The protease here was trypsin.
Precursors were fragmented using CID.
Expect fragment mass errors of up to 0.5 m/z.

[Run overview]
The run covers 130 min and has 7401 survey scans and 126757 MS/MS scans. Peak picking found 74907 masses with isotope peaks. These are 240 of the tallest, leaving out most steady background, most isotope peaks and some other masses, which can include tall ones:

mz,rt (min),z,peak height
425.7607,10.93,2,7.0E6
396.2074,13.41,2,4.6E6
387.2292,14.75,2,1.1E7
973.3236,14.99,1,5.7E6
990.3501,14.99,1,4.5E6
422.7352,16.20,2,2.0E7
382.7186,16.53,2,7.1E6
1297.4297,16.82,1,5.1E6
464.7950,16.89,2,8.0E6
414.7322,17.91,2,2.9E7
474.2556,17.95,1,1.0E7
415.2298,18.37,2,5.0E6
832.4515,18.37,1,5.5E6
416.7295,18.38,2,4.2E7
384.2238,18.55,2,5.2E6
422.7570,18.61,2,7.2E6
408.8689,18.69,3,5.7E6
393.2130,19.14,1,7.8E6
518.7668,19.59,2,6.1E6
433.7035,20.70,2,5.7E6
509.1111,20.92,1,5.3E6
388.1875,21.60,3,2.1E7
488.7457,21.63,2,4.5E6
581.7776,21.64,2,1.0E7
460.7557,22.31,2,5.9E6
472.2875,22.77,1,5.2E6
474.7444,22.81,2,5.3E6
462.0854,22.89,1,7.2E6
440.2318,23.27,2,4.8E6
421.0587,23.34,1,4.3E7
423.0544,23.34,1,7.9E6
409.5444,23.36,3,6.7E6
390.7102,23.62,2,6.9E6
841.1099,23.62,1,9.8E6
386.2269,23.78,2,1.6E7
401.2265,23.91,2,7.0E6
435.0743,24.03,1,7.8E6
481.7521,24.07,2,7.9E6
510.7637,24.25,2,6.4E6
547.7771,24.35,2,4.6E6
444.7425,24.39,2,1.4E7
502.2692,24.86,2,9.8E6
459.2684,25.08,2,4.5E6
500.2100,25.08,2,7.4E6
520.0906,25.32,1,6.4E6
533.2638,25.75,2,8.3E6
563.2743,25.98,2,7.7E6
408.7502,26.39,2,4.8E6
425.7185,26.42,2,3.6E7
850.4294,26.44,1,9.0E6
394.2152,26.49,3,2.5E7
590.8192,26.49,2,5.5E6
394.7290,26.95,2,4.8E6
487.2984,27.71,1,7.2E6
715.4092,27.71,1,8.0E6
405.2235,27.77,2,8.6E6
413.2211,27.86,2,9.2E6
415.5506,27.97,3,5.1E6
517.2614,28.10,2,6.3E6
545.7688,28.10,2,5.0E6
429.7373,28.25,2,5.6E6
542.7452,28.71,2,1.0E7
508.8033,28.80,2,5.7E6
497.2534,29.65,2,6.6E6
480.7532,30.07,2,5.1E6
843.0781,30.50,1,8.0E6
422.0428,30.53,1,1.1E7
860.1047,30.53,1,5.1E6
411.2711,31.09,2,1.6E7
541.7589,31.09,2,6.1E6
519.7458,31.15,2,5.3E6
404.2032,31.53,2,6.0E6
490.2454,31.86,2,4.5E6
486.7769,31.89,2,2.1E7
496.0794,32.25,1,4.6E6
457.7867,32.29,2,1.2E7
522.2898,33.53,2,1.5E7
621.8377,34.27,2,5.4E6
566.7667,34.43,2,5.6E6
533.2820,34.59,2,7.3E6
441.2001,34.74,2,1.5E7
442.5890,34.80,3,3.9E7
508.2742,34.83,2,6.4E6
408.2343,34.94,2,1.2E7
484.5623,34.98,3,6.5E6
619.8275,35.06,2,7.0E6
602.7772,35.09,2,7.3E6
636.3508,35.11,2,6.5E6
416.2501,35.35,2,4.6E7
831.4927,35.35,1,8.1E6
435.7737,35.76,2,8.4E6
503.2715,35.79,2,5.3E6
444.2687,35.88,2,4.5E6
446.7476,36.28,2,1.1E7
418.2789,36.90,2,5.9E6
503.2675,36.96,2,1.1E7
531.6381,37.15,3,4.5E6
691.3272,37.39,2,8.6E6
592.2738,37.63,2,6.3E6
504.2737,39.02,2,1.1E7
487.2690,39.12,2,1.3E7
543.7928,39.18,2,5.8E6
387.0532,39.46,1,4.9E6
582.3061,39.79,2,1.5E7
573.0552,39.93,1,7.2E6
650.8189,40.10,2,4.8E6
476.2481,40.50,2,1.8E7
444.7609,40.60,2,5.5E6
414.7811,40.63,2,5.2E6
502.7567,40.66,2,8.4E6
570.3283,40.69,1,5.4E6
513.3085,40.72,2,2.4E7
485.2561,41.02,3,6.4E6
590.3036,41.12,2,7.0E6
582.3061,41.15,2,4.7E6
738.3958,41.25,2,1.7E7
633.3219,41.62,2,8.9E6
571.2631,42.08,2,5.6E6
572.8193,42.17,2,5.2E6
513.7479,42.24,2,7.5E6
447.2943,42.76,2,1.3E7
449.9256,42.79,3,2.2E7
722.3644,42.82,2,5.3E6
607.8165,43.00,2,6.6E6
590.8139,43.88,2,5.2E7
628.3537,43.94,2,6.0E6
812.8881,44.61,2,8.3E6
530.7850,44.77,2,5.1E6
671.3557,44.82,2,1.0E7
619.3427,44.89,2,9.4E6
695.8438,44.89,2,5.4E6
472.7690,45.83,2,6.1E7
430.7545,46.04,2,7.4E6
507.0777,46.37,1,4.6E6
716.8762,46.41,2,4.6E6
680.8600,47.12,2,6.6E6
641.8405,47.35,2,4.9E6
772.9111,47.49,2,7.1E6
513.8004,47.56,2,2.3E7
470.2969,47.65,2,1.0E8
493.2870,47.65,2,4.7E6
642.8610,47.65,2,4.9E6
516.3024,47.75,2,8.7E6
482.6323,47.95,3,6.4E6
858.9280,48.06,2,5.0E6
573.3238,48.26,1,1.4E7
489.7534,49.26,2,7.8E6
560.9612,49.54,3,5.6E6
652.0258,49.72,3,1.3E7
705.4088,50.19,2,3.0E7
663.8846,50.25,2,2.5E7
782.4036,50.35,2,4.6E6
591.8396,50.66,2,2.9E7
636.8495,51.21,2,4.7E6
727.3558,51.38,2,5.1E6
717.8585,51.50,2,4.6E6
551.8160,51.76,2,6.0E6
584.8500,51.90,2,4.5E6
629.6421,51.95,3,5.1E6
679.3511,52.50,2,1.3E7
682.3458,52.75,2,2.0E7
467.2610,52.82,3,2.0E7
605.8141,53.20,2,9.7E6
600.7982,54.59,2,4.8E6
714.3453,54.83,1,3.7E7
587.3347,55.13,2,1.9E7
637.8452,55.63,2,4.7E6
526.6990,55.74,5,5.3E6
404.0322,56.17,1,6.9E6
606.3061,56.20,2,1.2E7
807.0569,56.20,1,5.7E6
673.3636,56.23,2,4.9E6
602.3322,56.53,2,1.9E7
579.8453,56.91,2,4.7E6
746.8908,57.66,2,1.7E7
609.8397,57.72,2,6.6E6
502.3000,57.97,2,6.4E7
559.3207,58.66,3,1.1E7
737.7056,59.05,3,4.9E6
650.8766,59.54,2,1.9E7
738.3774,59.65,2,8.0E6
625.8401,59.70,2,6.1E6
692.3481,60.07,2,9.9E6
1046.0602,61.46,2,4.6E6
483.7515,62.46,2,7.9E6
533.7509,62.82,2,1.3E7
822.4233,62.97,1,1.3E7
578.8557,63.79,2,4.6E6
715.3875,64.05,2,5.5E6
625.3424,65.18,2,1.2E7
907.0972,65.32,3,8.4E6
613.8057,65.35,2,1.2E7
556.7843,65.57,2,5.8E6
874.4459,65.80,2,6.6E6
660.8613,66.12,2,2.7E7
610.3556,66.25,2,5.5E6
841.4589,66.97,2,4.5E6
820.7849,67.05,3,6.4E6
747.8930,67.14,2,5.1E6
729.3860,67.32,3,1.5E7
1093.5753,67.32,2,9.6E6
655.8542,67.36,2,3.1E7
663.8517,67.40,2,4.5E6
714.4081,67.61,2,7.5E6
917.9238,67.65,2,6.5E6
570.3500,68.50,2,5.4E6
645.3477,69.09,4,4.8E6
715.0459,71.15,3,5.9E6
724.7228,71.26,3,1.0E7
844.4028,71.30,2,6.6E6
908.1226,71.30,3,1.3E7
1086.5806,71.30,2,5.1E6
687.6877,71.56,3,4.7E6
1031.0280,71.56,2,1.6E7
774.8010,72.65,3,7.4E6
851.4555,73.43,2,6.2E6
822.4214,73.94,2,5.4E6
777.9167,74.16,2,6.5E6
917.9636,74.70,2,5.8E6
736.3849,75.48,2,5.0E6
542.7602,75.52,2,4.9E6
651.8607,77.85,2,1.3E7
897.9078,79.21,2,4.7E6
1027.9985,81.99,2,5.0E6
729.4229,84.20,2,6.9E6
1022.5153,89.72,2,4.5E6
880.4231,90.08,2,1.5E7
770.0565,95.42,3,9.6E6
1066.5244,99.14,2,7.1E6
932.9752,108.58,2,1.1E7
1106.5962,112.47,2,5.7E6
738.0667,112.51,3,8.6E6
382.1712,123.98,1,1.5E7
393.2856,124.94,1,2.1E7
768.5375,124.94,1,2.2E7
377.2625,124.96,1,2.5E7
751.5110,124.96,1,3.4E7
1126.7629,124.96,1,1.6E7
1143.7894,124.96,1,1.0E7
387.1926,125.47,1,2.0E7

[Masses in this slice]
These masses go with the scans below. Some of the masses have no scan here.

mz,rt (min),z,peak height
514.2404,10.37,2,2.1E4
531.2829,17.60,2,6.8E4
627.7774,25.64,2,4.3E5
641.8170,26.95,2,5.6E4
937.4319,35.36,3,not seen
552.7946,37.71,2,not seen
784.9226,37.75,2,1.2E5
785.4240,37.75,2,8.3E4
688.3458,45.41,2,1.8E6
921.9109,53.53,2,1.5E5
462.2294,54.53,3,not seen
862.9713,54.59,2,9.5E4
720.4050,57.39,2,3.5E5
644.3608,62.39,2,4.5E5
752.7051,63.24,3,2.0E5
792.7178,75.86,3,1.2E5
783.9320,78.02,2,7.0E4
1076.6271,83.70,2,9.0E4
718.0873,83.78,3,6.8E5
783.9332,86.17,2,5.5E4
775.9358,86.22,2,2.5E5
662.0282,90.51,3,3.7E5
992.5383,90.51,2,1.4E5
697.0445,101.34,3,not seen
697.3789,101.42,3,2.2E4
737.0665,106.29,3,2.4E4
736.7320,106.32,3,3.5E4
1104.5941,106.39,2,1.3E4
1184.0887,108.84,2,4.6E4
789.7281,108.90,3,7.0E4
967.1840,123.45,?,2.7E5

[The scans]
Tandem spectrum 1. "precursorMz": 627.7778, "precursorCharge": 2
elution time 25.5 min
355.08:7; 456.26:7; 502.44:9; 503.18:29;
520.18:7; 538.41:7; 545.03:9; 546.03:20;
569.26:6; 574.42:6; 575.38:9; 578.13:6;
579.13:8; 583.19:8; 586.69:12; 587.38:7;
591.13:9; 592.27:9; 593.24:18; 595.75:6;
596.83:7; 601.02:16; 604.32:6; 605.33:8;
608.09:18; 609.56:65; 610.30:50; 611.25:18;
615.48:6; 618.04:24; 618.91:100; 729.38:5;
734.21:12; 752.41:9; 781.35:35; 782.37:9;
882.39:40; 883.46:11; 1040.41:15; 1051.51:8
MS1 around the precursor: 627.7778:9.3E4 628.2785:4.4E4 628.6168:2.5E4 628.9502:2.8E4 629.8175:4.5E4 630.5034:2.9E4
Fragment ions:
355.08	b4-H2O
456.26	b5-H2O
503.18	y5
569.26	y11-H2O 2+
618.91	prec-H2O 2+
734.21	b7-H2O
752.41	b7
781.35	y7
782.37	y7 isotope
882.39	y8
883.46	y8 isotope
1040.41	y10
1051.51	b10
Potential peptides:
- VDGTTYDPSDGK, very high

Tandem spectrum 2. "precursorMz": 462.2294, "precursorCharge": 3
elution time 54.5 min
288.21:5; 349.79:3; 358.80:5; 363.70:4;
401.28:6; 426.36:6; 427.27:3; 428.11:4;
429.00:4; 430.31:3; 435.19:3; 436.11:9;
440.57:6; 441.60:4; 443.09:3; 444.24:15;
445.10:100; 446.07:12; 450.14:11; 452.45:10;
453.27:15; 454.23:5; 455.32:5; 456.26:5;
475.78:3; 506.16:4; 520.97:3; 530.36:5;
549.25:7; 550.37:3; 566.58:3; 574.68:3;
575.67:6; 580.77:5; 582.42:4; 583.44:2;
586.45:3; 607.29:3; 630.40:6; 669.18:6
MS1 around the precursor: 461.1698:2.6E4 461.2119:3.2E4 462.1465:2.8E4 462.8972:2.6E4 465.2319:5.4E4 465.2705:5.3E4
Fragment ions:
288.21	y2
401.28	y3
435.19	b4
475.78	y8 2+
506.16	b5
530.36	y4
Potential peptides:
- AYAEAYGEELLR, high

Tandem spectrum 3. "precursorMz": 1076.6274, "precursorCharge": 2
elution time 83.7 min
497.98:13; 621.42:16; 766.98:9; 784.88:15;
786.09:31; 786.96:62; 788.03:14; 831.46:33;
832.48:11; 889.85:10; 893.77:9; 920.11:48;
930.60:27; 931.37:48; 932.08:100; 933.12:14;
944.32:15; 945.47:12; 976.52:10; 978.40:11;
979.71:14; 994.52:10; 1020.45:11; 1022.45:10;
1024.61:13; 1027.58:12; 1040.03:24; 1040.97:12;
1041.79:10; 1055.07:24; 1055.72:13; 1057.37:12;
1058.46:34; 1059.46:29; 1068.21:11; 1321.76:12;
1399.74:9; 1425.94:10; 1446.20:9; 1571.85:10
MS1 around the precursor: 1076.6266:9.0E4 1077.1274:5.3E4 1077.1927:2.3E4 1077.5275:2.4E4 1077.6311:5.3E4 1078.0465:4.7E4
Fragment ions:
621.42	y5
831.46	y7
832.48	y7 isotope
920.11	y17 2+
944.32	y8
945.47	y8 isotope
976.52	y18 2+
1058.46	y9
1059.46	y9 isotope
1321.76	b13
1399.74	y12
1571.85	y14
Potential peptides:
- SLLPVAGDDLLNLPLPHVIR, high

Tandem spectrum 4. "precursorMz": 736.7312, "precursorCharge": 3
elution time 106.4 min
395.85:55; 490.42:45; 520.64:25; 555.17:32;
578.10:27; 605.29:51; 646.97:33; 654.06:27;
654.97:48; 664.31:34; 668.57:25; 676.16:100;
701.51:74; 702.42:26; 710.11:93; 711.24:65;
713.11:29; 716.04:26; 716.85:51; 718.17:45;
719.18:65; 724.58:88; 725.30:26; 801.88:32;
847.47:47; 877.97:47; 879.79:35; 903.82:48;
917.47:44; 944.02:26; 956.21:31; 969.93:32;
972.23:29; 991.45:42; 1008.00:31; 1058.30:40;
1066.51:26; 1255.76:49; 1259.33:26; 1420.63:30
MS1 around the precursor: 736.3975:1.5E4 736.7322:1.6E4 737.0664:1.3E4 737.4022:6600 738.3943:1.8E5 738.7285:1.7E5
Fragment ions:
490.42	y4
605.29	y5
710.11	b13 2+
724.58	b7
801.88	b15 2+
877.97	y16 2+
991.45	y18 2+
1255.76	b12
Potential peptides:
- LILLASLSDSLEYLADSVER picked at isotope +1, high

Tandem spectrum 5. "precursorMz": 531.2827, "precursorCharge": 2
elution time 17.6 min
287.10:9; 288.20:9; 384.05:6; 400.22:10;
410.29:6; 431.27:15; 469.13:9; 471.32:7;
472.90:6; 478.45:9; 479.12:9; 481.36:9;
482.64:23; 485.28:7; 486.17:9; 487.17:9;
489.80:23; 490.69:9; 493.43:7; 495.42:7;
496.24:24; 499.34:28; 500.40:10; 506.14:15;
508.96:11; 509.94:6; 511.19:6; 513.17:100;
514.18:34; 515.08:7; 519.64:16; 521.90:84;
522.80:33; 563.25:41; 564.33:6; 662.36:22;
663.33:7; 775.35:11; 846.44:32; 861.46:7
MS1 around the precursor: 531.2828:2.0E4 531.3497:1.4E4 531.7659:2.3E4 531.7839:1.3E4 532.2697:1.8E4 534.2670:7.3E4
Fragment ions:
287.10	b3
400.22	b4
471.32	a5
481.36	b5-H2O
499.34	b5
500.40	b5 isotope
506.14	y6
521.90	prec-H2O 2+
563.25	y7
564.33	y7 isotope
662.36	y8
663.33	y8 isotope
775.35	y9
846.44	y10
Potential peptides:
- SQALVGASGSGK, high

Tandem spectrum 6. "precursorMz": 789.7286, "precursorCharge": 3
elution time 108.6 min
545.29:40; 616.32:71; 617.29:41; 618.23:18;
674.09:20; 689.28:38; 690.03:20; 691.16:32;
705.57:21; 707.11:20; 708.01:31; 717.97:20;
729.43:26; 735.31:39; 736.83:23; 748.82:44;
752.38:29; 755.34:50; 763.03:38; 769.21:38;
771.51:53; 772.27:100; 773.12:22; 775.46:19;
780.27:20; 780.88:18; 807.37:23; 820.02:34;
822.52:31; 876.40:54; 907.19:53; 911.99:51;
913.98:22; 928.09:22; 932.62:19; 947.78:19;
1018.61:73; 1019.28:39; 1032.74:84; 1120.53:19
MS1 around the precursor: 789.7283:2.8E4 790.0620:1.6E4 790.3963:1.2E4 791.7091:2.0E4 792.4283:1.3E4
Fragment ions:
545.29	y4
616.32	y5
689.28	b6
729.43	y6
820.02	b14 2+
876.40	b15 2+
911.99	b16 2+
1018.61	y17 2+
1032.74	b18 2+
1120.53	y9
Potential peptides:
- DSEPLFTEQTVYDLLAQLER, high

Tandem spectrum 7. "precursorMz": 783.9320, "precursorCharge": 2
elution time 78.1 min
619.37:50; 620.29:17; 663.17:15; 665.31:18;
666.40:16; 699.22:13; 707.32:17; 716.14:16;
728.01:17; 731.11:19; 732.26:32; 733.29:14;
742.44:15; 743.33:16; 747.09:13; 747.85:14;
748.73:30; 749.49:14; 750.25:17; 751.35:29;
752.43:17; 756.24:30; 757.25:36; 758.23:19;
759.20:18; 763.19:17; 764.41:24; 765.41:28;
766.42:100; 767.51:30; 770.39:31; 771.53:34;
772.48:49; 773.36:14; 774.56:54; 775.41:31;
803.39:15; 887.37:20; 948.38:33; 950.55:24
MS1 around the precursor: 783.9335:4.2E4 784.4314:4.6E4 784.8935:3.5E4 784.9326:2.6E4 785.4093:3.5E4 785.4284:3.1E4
Fragment ions:
619.37	y5
620.29	y5 isotope
732.26	y6
733.29	y6 isotope
764.41	b7
803.39	y7
948.38	b9
950.55	y8
Potential peptides:
- LFGADLM(ox)AIPVLYK, high

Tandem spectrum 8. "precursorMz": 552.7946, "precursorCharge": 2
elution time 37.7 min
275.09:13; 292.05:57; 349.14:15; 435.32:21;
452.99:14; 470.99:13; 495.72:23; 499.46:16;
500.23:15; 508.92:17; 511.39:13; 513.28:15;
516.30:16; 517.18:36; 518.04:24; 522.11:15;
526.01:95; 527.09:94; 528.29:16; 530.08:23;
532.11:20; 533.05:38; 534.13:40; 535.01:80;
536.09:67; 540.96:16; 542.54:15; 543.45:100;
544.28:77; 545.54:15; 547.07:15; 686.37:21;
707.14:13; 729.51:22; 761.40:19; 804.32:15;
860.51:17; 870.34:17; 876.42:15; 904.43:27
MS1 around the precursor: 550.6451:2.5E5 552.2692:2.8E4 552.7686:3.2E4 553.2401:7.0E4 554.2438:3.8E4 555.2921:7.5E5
Fragment ions:
349.14	y3
543.45	prec-H2O 2+
761.40	y8
860.51	y9
Potential peptides:
- MLVNGLAGSSR, high

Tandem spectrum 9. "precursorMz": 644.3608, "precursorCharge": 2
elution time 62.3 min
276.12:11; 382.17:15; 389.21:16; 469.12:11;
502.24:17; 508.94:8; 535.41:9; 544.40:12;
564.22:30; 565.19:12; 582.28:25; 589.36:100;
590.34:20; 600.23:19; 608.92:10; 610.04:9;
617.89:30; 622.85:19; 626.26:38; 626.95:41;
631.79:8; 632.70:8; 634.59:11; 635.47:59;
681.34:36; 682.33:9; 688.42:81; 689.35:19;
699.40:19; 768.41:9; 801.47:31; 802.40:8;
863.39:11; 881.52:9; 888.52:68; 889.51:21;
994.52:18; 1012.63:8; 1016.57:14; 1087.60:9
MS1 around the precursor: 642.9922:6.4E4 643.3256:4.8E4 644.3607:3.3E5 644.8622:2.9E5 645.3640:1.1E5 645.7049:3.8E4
Fragment ions:
276.12	y2
382.17	b4-H2O
389.21	y3
469.12	b5-H2O
502.24	y4
508.94	y9 2+
535.41	y10-H2O 2+
544.40	y10 2+
582.28	b6-H2O
589.36	y5
590.34	y5 isotope
600.23	b6
635.47	prec-H2O 2+
681.34	b7-H2O
688.42	y6
689.35	y6 isotope
699.40	b7
768.41	b8-H2O
801.47	y7
802.40	y7 isotope
881.52	b9-H2O
888.52	y8
889.51	y8 isotope
994.52	b10-H2O
1012.63	b10
1016.57	y9
1087.60	y10
Potential peptides:
- EAAQSLVSLIEK, very high

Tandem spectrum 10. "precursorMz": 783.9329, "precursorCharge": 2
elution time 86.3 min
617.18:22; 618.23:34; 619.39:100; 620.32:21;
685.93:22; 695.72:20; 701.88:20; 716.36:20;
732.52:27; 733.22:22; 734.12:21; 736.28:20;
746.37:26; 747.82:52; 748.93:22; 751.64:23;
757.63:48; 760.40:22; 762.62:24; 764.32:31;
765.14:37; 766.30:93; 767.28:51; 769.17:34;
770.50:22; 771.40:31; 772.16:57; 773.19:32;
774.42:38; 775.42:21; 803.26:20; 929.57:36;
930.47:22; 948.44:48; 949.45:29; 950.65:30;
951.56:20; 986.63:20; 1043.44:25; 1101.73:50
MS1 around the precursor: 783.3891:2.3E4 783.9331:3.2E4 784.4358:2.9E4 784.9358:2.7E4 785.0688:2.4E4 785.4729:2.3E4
The same precursor as scan 7, but 8 min later. Recurring here: that scan's b7, b9, y5, y6 and y8.
Fragment ions:
617.18	b6
619.39	y5
620.32	y5 isotope
732.52	y6
746.37	b7-H2O
764.32	b7
948.44	b9
949.45	b9 isotope
950.65	y8
951.56	y8 isotope
Potential peptides:
- LFGADLM(ox)AIPVLYK, high

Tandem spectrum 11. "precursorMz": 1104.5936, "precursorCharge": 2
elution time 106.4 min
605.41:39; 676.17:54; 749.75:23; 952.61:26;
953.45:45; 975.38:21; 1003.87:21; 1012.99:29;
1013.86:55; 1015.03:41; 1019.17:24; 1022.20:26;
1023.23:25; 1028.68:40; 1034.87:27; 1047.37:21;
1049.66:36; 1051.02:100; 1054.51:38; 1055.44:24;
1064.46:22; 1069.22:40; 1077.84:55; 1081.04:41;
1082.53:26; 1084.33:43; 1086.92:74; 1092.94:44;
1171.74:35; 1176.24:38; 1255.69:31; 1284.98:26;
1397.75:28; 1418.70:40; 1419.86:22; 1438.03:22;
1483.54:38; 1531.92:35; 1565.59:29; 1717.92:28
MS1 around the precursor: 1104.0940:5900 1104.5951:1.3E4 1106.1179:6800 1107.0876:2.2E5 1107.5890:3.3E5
Fragment ions:
605.41	y5
676.17	y6
952.61	y8
1047.37	y19 2+
1064.46	y9-NH3
1255.69	b12
1418.70	b13
1419.86	b13 isotope
1483.54	y13
1531.92	b14
1717.92	b16
Potential peptides:
- LILLASLSDSLEYLADSVER picked at isotope +1, high

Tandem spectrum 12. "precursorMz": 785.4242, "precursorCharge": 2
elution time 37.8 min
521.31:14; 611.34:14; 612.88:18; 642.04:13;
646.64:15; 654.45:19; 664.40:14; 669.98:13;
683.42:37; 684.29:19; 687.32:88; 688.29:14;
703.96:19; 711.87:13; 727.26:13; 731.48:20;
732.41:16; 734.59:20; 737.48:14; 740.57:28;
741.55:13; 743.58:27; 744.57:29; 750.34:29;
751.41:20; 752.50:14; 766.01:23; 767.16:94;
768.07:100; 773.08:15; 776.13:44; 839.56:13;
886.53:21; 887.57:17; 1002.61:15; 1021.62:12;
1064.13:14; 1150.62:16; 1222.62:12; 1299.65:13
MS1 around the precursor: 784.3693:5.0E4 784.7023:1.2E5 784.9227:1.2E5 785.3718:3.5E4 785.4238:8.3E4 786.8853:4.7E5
Fragment ions:
683.42	b6
684.29	b6 isotope
776.13	prec-H2O 2+
886.53	y9
1021.62	b9
1150.62	b10
1299.65	y13
Potential peptides:
- LRGELNPLQEASGGK picked at isotope +1, very high

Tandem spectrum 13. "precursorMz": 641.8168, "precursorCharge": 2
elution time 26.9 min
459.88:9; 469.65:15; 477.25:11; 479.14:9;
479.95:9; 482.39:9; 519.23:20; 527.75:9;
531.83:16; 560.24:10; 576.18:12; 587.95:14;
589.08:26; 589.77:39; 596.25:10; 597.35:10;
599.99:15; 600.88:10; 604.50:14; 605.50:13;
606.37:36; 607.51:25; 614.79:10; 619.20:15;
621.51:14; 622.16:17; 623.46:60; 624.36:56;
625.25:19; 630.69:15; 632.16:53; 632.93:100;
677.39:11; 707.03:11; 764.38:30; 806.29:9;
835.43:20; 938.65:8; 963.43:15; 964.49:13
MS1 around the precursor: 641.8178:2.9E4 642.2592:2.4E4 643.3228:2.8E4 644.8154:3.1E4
Fragment ions:
477.25	y5
482.39	y10 2+
519.23	b5
531.83	y11 2+
576.18	y6
606.37	b6
632.93	prec-H2O 2+
677.39	y7
764.38	y8
835.43	y9
963.43	y10
Potential peptides:
- GYVQASTVDSGAK, very high

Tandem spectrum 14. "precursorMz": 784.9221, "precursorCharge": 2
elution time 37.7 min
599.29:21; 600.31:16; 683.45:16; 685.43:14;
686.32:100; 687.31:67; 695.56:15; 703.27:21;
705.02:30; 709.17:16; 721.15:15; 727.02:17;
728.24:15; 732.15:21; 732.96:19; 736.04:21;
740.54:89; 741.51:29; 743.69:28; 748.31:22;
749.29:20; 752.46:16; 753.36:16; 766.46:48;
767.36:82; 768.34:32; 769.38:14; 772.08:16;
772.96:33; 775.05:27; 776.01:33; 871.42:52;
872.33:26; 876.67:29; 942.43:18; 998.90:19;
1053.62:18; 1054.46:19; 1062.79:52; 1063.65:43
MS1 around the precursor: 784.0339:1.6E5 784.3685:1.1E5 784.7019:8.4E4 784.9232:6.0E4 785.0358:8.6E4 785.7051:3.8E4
Fragment ions:
683.45	b6
776.01	prec-H2O 2+
Potential peptides:
- LRGELNPLQEASGGK, low

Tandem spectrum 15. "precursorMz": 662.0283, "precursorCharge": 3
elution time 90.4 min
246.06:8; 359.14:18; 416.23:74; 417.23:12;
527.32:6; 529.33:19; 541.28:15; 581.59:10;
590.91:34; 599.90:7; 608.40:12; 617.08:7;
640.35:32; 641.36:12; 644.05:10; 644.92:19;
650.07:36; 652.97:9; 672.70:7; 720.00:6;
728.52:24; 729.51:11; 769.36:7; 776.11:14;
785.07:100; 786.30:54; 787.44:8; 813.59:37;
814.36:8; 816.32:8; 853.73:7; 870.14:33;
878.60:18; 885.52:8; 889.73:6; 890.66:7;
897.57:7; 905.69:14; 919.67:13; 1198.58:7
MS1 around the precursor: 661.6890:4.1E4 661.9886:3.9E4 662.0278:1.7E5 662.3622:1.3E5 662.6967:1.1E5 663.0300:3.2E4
Fragment ions:
246.06	y2
359.14	y3
416.23	y4
417.23	y4 isotope
527.32	b5
529.33	y5
541.28	b10-H2O 2+
590.91	b11-H2O 2+
608.40	y11 2+
640.35	b6
641.36	b6 isotope
672.70	y12 2+
728.52	b13 2+
769.36	b7
776.11	b14-H2O 2+
785.07	b14 2+
813.59	b15 2+
870.14	b16 2+
878.60	y16 2+
885.52	y8
897.57	b8
905.69	b17 2+
1198.58	b11
Potential peptides:
- DLGQLIEQTTVEQLGIAR, very high

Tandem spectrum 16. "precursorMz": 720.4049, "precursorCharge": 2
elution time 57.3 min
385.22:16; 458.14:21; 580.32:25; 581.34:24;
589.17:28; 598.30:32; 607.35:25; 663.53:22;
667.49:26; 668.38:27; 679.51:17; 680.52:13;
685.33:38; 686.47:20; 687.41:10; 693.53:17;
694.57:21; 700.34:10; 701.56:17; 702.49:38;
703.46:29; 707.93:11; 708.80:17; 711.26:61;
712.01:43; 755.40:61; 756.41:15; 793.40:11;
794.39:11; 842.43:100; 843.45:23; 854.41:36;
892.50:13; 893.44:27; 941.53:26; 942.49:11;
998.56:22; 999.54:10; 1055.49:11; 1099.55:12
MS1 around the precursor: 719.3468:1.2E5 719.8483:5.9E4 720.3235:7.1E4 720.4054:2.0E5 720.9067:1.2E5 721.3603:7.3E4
Fragment ions:
385.22	y3
580.32	b6-H2O
598.30	b6
607.35	y11 2+
668.38	b7-NH3
685.33	b7
686.47	b7 isotope
711.26	prec-H2O 2+
755.40	y6
756.41	y6 isotope
842.43	y7
843.45	y7 isotope
941.53	y8
998.56	y9
999.54	y9 isotope
1055.49	b10
1099.55	y10
Potential peptides:
- LINTGVSPC(cam)LPLR, low
- LLNTGVSPC(cam)LPLR, low
Mass alone cannot separate the I and L versions.

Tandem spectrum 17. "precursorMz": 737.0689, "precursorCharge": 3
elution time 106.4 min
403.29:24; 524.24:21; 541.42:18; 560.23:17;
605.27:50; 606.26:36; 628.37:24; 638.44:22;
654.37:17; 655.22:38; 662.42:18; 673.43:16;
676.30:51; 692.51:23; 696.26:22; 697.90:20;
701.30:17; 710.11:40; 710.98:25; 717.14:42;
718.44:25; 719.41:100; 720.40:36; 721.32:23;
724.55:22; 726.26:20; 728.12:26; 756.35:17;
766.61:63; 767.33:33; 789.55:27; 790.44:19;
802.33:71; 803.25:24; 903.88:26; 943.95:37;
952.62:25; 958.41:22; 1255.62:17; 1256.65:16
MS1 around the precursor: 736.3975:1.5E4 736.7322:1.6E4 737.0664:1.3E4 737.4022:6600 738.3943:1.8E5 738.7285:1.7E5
Fragment ions:
403.29	y3
524.24	b5
541.42	y9 2+
605.27	y5
628.37	b12 2+
676.30	y6
710.11	b13 2+
724.55	b7
766.61	b14 2+
789.55	y7
802.33	b15 2+
952.62	y8 or b18 2+
1255.62	b12
1256.65	b12 isotope
Potential peptides:
- LILLASLSDSLEYLADSVER picked at isotope +2, high

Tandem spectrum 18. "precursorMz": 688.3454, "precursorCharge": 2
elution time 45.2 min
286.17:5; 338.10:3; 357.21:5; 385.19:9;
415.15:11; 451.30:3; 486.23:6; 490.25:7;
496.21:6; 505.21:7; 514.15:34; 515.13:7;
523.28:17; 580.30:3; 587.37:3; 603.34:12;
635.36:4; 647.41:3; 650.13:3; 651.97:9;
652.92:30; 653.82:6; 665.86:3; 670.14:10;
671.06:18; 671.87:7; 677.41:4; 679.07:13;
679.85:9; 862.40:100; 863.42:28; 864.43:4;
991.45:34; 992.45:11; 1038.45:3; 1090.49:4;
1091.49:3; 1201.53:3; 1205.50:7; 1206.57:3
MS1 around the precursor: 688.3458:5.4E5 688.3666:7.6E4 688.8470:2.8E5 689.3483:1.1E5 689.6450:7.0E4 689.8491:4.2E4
Fragment ions:
286.17	b3
338.10	y2
357.21	a4
385.19	b4
451.30	y3
486.23	a5
514.15	b5
515.13	b5 isotope
580.30	y4
603.34	y10 2+
652.92	y11 2+
677.41	y5-NH3
679.07	prec-H2O 2+
862.40	y7
863.42	y7 isotope
991.45	y8
992.45	y8 isotope
1038.45	b10
1090.49	y9
1091.49	y9 isotope
1201.53	b11
1205.50	y10
1206.57	y10 isotope
Potential peptides:
- AVDVEPANELYR, very high

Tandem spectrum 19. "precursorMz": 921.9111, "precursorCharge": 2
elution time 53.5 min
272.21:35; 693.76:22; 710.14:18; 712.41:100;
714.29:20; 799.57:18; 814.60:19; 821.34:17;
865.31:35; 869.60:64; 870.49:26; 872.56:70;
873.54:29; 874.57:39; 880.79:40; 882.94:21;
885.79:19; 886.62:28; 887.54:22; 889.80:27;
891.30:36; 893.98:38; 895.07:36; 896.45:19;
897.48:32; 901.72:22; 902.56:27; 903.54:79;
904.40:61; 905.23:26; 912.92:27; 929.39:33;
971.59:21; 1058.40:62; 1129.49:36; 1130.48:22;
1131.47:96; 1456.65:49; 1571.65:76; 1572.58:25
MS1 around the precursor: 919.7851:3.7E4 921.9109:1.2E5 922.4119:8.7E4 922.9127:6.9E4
Fragment ions:
272.21	y2
712.41	y6
714.29	b7
872.56	y7
873.54	y7 isotope
886.62	y16 2+
896.45	b9-H2O
912.92	prec-H2O 2+
929.39	y8
971.59	b10
1058.40	y9
1129.49	y10
1130.48	y10 isotope
1131.47	b11
1456.65	b14
1571.65	b15
1572.58	b15 isotope
Potential peptides:
- AAVDEDLAEGC(cam)PDLDPR, very high

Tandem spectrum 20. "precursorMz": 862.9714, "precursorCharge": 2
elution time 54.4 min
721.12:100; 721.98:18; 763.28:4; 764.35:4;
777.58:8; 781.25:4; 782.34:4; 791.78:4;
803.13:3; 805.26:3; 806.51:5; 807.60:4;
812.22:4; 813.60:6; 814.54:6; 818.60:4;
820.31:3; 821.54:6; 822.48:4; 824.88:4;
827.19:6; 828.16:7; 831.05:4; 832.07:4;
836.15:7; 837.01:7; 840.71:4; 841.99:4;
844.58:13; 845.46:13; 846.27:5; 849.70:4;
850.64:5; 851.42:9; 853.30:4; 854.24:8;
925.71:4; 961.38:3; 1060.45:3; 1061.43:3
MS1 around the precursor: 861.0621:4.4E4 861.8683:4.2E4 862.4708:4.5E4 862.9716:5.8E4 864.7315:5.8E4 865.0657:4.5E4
Fragment ions: none
Potential peptides: none found

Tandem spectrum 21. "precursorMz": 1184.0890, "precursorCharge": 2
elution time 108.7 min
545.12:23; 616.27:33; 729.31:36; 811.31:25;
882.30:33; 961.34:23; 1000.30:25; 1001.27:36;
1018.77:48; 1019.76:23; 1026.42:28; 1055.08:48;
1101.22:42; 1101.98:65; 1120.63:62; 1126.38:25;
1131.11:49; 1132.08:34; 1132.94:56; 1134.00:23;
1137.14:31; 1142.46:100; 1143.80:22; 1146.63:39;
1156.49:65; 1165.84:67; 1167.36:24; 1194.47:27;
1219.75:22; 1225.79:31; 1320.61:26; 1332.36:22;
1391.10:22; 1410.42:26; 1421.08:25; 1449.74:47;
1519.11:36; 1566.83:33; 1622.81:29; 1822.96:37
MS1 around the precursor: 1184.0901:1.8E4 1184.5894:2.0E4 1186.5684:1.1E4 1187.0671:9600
Same neutral mass as scan 6, at another charge and at about the same time. The peaks in common include that scan's y4, y5, y6, y9 and y17 2+.
Fragment ions:
545.12	y4
616.27	y5
729.31	y6
1018.77	y17 2+
1120.63	y9
1126.38	y19 2+
1219.75	y10
1320.61	y11
1410.42	b12
1822.96	b16
Potential peptides:
- DSEPLFTEQTVYDLLAQLER, high

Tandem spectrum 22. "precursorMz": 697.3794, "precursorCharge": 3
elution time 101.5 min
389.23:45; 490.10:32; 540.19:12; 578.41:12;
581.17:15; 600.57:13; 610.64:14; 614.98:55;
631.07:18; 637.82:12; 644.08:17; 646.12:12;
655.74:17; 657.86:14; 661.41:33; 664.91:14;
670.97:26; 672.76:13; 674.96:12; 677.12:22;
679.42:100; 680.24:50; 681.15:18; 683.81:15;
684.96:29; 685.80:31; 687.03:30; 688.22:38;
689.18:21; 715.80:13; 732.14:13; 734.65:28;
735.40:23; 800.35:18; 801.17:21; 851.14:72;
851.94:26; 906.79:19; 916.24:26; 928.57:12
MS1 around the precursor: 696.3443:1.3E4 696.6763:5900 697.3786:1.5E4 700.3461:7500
Fragment ions:
389.23	y3
490.10	y4
581.17	y11 2+
631.07	y12 2+
644.08	b12 2+
800.35	b15 2+
851.14	b16 2+
916.24	y8
Potential peptides:
- LENMLVEVSSAISLLTNQK picked at isotope +1, moderate

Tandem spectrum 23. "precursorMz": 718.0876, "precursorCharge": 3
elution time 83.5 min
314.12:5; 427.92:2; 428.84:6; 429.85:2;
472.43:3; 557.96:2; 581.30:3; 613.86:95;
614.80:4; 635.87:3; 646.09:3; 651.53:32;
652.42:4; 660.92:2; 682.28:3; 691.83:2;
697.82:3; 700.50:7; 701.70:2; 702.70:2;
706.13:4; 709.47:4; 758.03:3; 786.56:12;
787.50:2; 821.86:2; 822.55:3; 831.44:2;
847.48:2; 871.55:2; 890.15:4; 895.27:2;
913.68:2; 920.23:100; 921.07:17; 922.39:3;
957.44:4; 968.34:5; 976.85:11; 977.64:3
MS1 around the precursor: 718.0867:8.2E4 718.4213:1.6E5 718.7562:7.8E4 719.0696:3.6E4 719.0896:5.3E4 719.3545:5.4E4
The same neutral mass as scan 3, at another charge and at about the same time. Recurring here: that scan's y7, y17 2+ and y18 2+.
Fragment ions:
314.12	b3
581.30	b6
613.86	y17 3+
651.53	y18 3+
700.50	y12 2+
786.56	y14 2+
831.44	y7
871.55	y16 2+
920.23	y17 2+
976.85	y18 2+
Potential peptides:
- SLLPVAGDDLLNLPLPHVIR, high

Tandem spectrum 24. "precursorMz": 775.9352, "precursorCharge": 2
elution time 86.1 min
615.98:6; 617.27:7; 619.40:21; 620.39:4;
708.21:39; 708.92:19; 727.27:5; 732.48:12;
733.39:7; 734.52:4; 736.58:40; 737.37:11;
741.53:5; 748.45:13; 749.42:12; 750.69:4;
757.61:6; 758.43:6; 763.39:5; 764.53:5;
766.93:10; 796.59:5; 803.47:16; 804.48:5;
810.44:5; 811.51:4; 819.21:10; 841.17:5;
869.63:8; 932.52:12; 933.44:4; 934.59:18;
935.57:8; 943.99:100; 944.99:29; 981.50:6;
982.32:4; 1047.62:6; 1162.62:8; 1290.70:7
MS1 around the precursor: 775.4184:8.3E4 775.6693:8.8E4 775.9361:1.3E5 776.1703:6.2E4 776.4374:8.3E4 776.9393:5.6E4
Compared with scan 7, the neutral mass is about 15.99 Da lighter. The peaks in common include scan 7's y5, y6 and y7. Moved by the same mass: scan 7's b7 to 748.45, b9 to 932.52, y8 to 934.59.
Fragment ions:
619.40	y5
620.39	y5 isotope
732.48	y6
733.39	y6 isotope
748.45	b7
766.93	prec-H2O 2+
803.47	y7
804.48	y7 isotope
932.52	b9
933.44	b9 isotope
934.59	y8
935.57	y8 isotope
1047.62	y9
1162.62	y10
1290.70	y12
Potential peptides:
- LFGADLMAIPVLYK, very high

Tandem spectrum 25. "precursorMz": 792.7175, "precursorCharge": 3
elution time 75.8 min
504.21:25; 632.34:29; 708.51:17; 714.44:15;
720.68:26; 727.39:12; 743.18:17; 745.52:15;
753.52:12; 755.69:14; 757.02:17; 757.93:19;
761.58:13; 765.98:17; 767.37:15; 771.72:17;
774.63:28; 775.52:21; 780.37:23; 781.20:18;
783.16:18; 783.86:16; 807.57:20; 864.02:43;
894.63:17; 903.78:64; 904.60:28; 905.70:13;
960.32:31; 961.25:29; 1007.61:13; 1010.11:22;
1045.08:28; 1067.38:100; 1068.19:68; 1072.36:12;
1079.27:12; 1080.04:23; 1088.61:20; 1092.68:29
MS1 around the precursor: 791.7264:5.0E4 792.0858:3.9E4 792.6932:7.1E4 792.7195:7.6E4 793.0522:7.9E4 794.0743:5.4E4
Fragment ions:
504.21	y4
632.34	y5
708.51	b14 2+
727.39	b8
745.52	y6
864.02	b17-H2O 2+
1045.08	b20 2+
1088.61	y20 2+
1092.68	b21-H2O 2+
Potential peptides:
- TVGAVAEVTEEEAEESLQDTIR, high

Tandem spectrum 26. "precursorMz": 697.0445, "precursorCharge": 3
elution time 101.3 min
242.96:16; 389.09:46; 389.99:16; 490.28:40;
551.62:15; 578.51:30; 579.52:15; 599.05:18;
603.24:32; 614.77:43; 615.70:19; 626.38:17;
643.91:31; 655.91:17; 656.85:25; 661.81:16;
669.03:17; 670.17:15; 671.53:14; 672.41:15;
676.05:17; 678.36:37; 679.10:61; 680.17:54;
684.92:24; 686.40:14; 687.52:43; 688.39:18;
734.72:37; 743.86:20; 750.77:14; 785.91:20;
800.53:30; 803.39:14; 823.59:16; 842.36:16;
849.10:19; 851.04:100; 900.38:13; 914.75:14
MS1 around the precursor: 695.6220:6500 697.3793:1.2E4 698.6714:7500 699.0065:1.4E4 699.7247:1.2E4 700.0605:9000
Fragment ions:
242.96	b2
389.09	y3
389.99	y3 isotope
490.28	y4
551.62	b10 2+
603.24	y5
643.91	b12 2+
678.36	b13-H2O 2+
686.40	y13-H2O 2+
687.52	b13 2+
734.72	b14-H2O 2+
743.86	b14 2+
800.53	b15 2+
803.39	y7
851.04	b16 2+
900.38	a8
Potential peptides:
- LENMLVEVSSAISLLTNQK, high

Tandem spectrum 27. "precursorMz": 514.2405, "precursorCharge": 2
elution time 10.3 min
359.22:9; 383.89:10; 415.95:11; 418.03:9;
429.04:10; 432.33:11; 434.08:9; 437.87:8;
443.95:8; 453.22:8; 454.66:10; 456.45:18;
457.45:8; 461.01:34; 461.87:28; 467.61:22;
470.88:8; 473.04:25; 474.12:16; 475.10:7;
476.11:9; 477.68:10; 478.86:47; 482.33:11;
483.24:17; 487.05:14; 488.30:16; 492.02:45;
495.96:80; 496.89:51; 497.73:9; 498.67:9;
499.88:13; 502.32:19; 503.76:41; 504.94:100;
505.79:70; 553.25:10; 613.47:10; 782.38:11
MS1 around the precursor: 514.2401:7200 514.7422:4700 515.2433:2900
Fragment ions:
359.22	y3
495.96	y4
504.94	prec-H2O 2+
553.25	y5
782.38	b7
Potential peptides:
- C(cam)GEQGHIAR, very high

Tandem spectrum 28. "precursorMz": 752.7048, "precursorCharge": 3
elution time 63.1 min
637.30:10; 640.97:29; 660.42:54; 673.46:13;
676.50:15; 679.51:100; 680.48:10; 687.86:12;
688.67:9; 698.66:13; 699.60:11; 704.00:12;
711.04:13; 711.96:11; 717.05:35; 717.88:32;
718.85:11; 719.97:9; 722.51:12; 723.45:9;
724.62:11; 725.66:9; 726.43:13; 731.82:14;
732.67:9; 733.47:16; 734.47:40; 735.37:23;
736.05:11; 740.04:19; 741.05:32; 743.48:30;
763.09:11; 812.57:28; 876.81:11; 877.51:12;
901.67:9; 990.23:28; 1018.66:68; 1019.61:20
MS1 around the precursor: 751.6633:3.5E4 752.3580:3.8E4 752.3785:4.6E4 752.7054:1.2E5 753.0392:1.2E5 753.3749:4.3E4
Fragment ions:
640.97	y12 2+
660.42	y18 3+
679.51	y19 3+
698.66	y13 2+
763.09	y14 2+
812.57	y15 2+
901.67	y9
990.23	y18 2+
1018.66	y19 2+
Potential peptides:
- GYGPEEVEDLHEGASLVEVVK, moderate

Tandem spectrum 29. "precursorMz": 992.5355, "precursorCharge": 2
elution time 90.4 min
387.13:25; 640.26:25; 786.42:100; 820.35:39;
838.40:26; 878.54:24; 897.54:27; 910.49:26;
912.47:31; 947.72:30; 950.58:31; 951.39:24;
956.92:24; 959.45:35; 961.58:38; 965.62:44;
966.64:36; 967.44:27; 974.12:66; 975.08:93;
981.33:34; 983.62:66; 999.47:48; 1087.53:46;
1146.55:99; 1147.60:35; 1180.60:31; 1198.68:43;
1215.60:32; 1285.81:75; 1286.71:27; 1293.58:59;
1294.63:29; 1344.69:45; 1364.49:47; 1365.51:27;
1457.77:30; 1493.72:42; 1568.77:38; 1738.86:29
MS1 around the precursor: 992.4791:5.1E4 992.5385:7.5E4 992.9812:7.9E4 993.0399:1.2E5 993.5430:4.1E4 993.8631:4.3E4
Same neutral mass as scan 15, at another charge and at about the same time. The peaks in common include that scan's b6, b8, b11 and y16 2+.
Fragment ions:
640.26	b6
786.42	y7
878.54	y16 2+
897.54	b8
983.62	prec-H2O 2+
1087.53	y10
1180.60	b11-H2O
1198.68	b11
1215.60	y11
1344.69	y12
1457.77	y13
1568.77	b14
1738.86	b16
Potential peptides:
- DLGQLIEQTTVEQLGIAR, high

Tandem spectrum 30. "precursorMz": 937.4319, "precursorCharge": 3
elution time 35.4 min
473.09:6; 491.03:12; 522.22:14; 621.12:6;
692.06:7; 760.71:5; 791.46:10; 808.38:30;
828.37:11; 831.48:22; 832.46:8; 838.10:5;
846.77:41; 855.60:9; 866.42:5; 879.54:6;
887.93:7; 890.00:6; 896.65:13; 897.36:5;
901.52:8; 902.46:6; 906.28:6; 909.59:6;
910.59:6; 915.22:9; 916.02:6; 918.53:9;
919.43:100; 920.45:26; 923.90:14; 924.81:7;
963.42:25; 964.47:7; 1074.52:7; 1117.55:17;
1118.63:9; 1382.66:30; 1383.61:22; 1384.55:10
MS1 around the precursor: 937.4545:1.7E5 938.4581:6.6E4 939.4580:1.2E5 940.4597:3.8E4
Fragment ions:
828.37	b8-H2O
846.77	y17 2+
855.60	y25-H2O 3+
866.42	y9
919.43	a9
923.90	b18 2+
963.42	y10
964.47	y10 isotope
1117.55	b11
1118.63	b11 isotope
Potential peptides:
- VGADRYPSTGLPSSSQDQPSSSSDANAK picked at isotope +1, low

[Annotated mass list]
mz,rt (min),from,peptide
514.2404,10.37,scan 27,C(cam)GEQGHIAR
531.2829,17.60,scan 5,SQALVGASGSGK
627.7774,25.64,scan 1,VDGTTYDPSDGK
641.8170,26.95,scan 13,GYVQASTVDSGAK
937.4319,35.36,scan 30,VGADRYPSTGLPSSSQDQPSSSSDANAK picked at isotope +1 (uncertain)
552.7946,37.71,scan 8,MLVNGLAGSSR
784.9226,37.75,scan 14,LRGELNPLQEASGGK (uncertain)
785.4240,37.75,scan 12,LRGELNPLQEASGGK picked at isotope +1
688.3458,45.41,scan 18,AVDVEPANELYR
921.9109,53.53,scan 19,AAVDEDLAEGC(cam)PDLDPR
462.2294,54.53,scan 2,AYAEAYGEELLR
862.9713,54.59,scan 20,no label
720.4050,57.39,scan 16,LINTGVSPC(cam)LPLR (I or L uncertain)
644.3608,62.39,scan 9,EAAQSLVSLIEK
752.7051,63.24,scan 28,GYGPEEVEDLHEGASLVEVVK (uncertain)
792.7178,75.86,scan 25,TVGAVAEVTEEEAEESLQDTIR
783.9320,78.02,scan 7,LFGADLM(ox)AIPVLYK
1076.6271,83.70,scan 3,SLLPVAGDDLLNLPLPHVIR
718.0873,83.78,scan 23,SLLPVAGDDLLNLPLPHVIR
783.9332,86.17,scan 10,LFGADLM(ox)AIPVLYK
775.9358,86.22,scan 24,LFGADLMAIPVLYK
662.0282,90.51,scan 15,DLGQLIEQTTVEQLGIAR
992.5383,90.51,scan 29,DLGQLIEQTTVEQLGIAR
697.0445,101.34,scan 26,LENMLVEVSSAISLLTNQK
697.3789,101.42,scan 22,LENMLVEVSSAISLLTNQK picked at isotope +1 (uncertain)
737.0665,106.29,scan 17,LILLASLSDSLEYLADSVER picked at isotope +2
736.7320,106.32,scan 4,LILLASLSDSLEYLADSVER picked at isotope +1
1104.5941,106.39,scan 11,LILLASLSDSLEYLADSVER picked at isotope +1
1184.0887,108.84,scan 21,DSEPLFTEQTVYDLLAQLER
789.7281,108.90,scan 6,DSEPLFTEQTVYDLLAQLER
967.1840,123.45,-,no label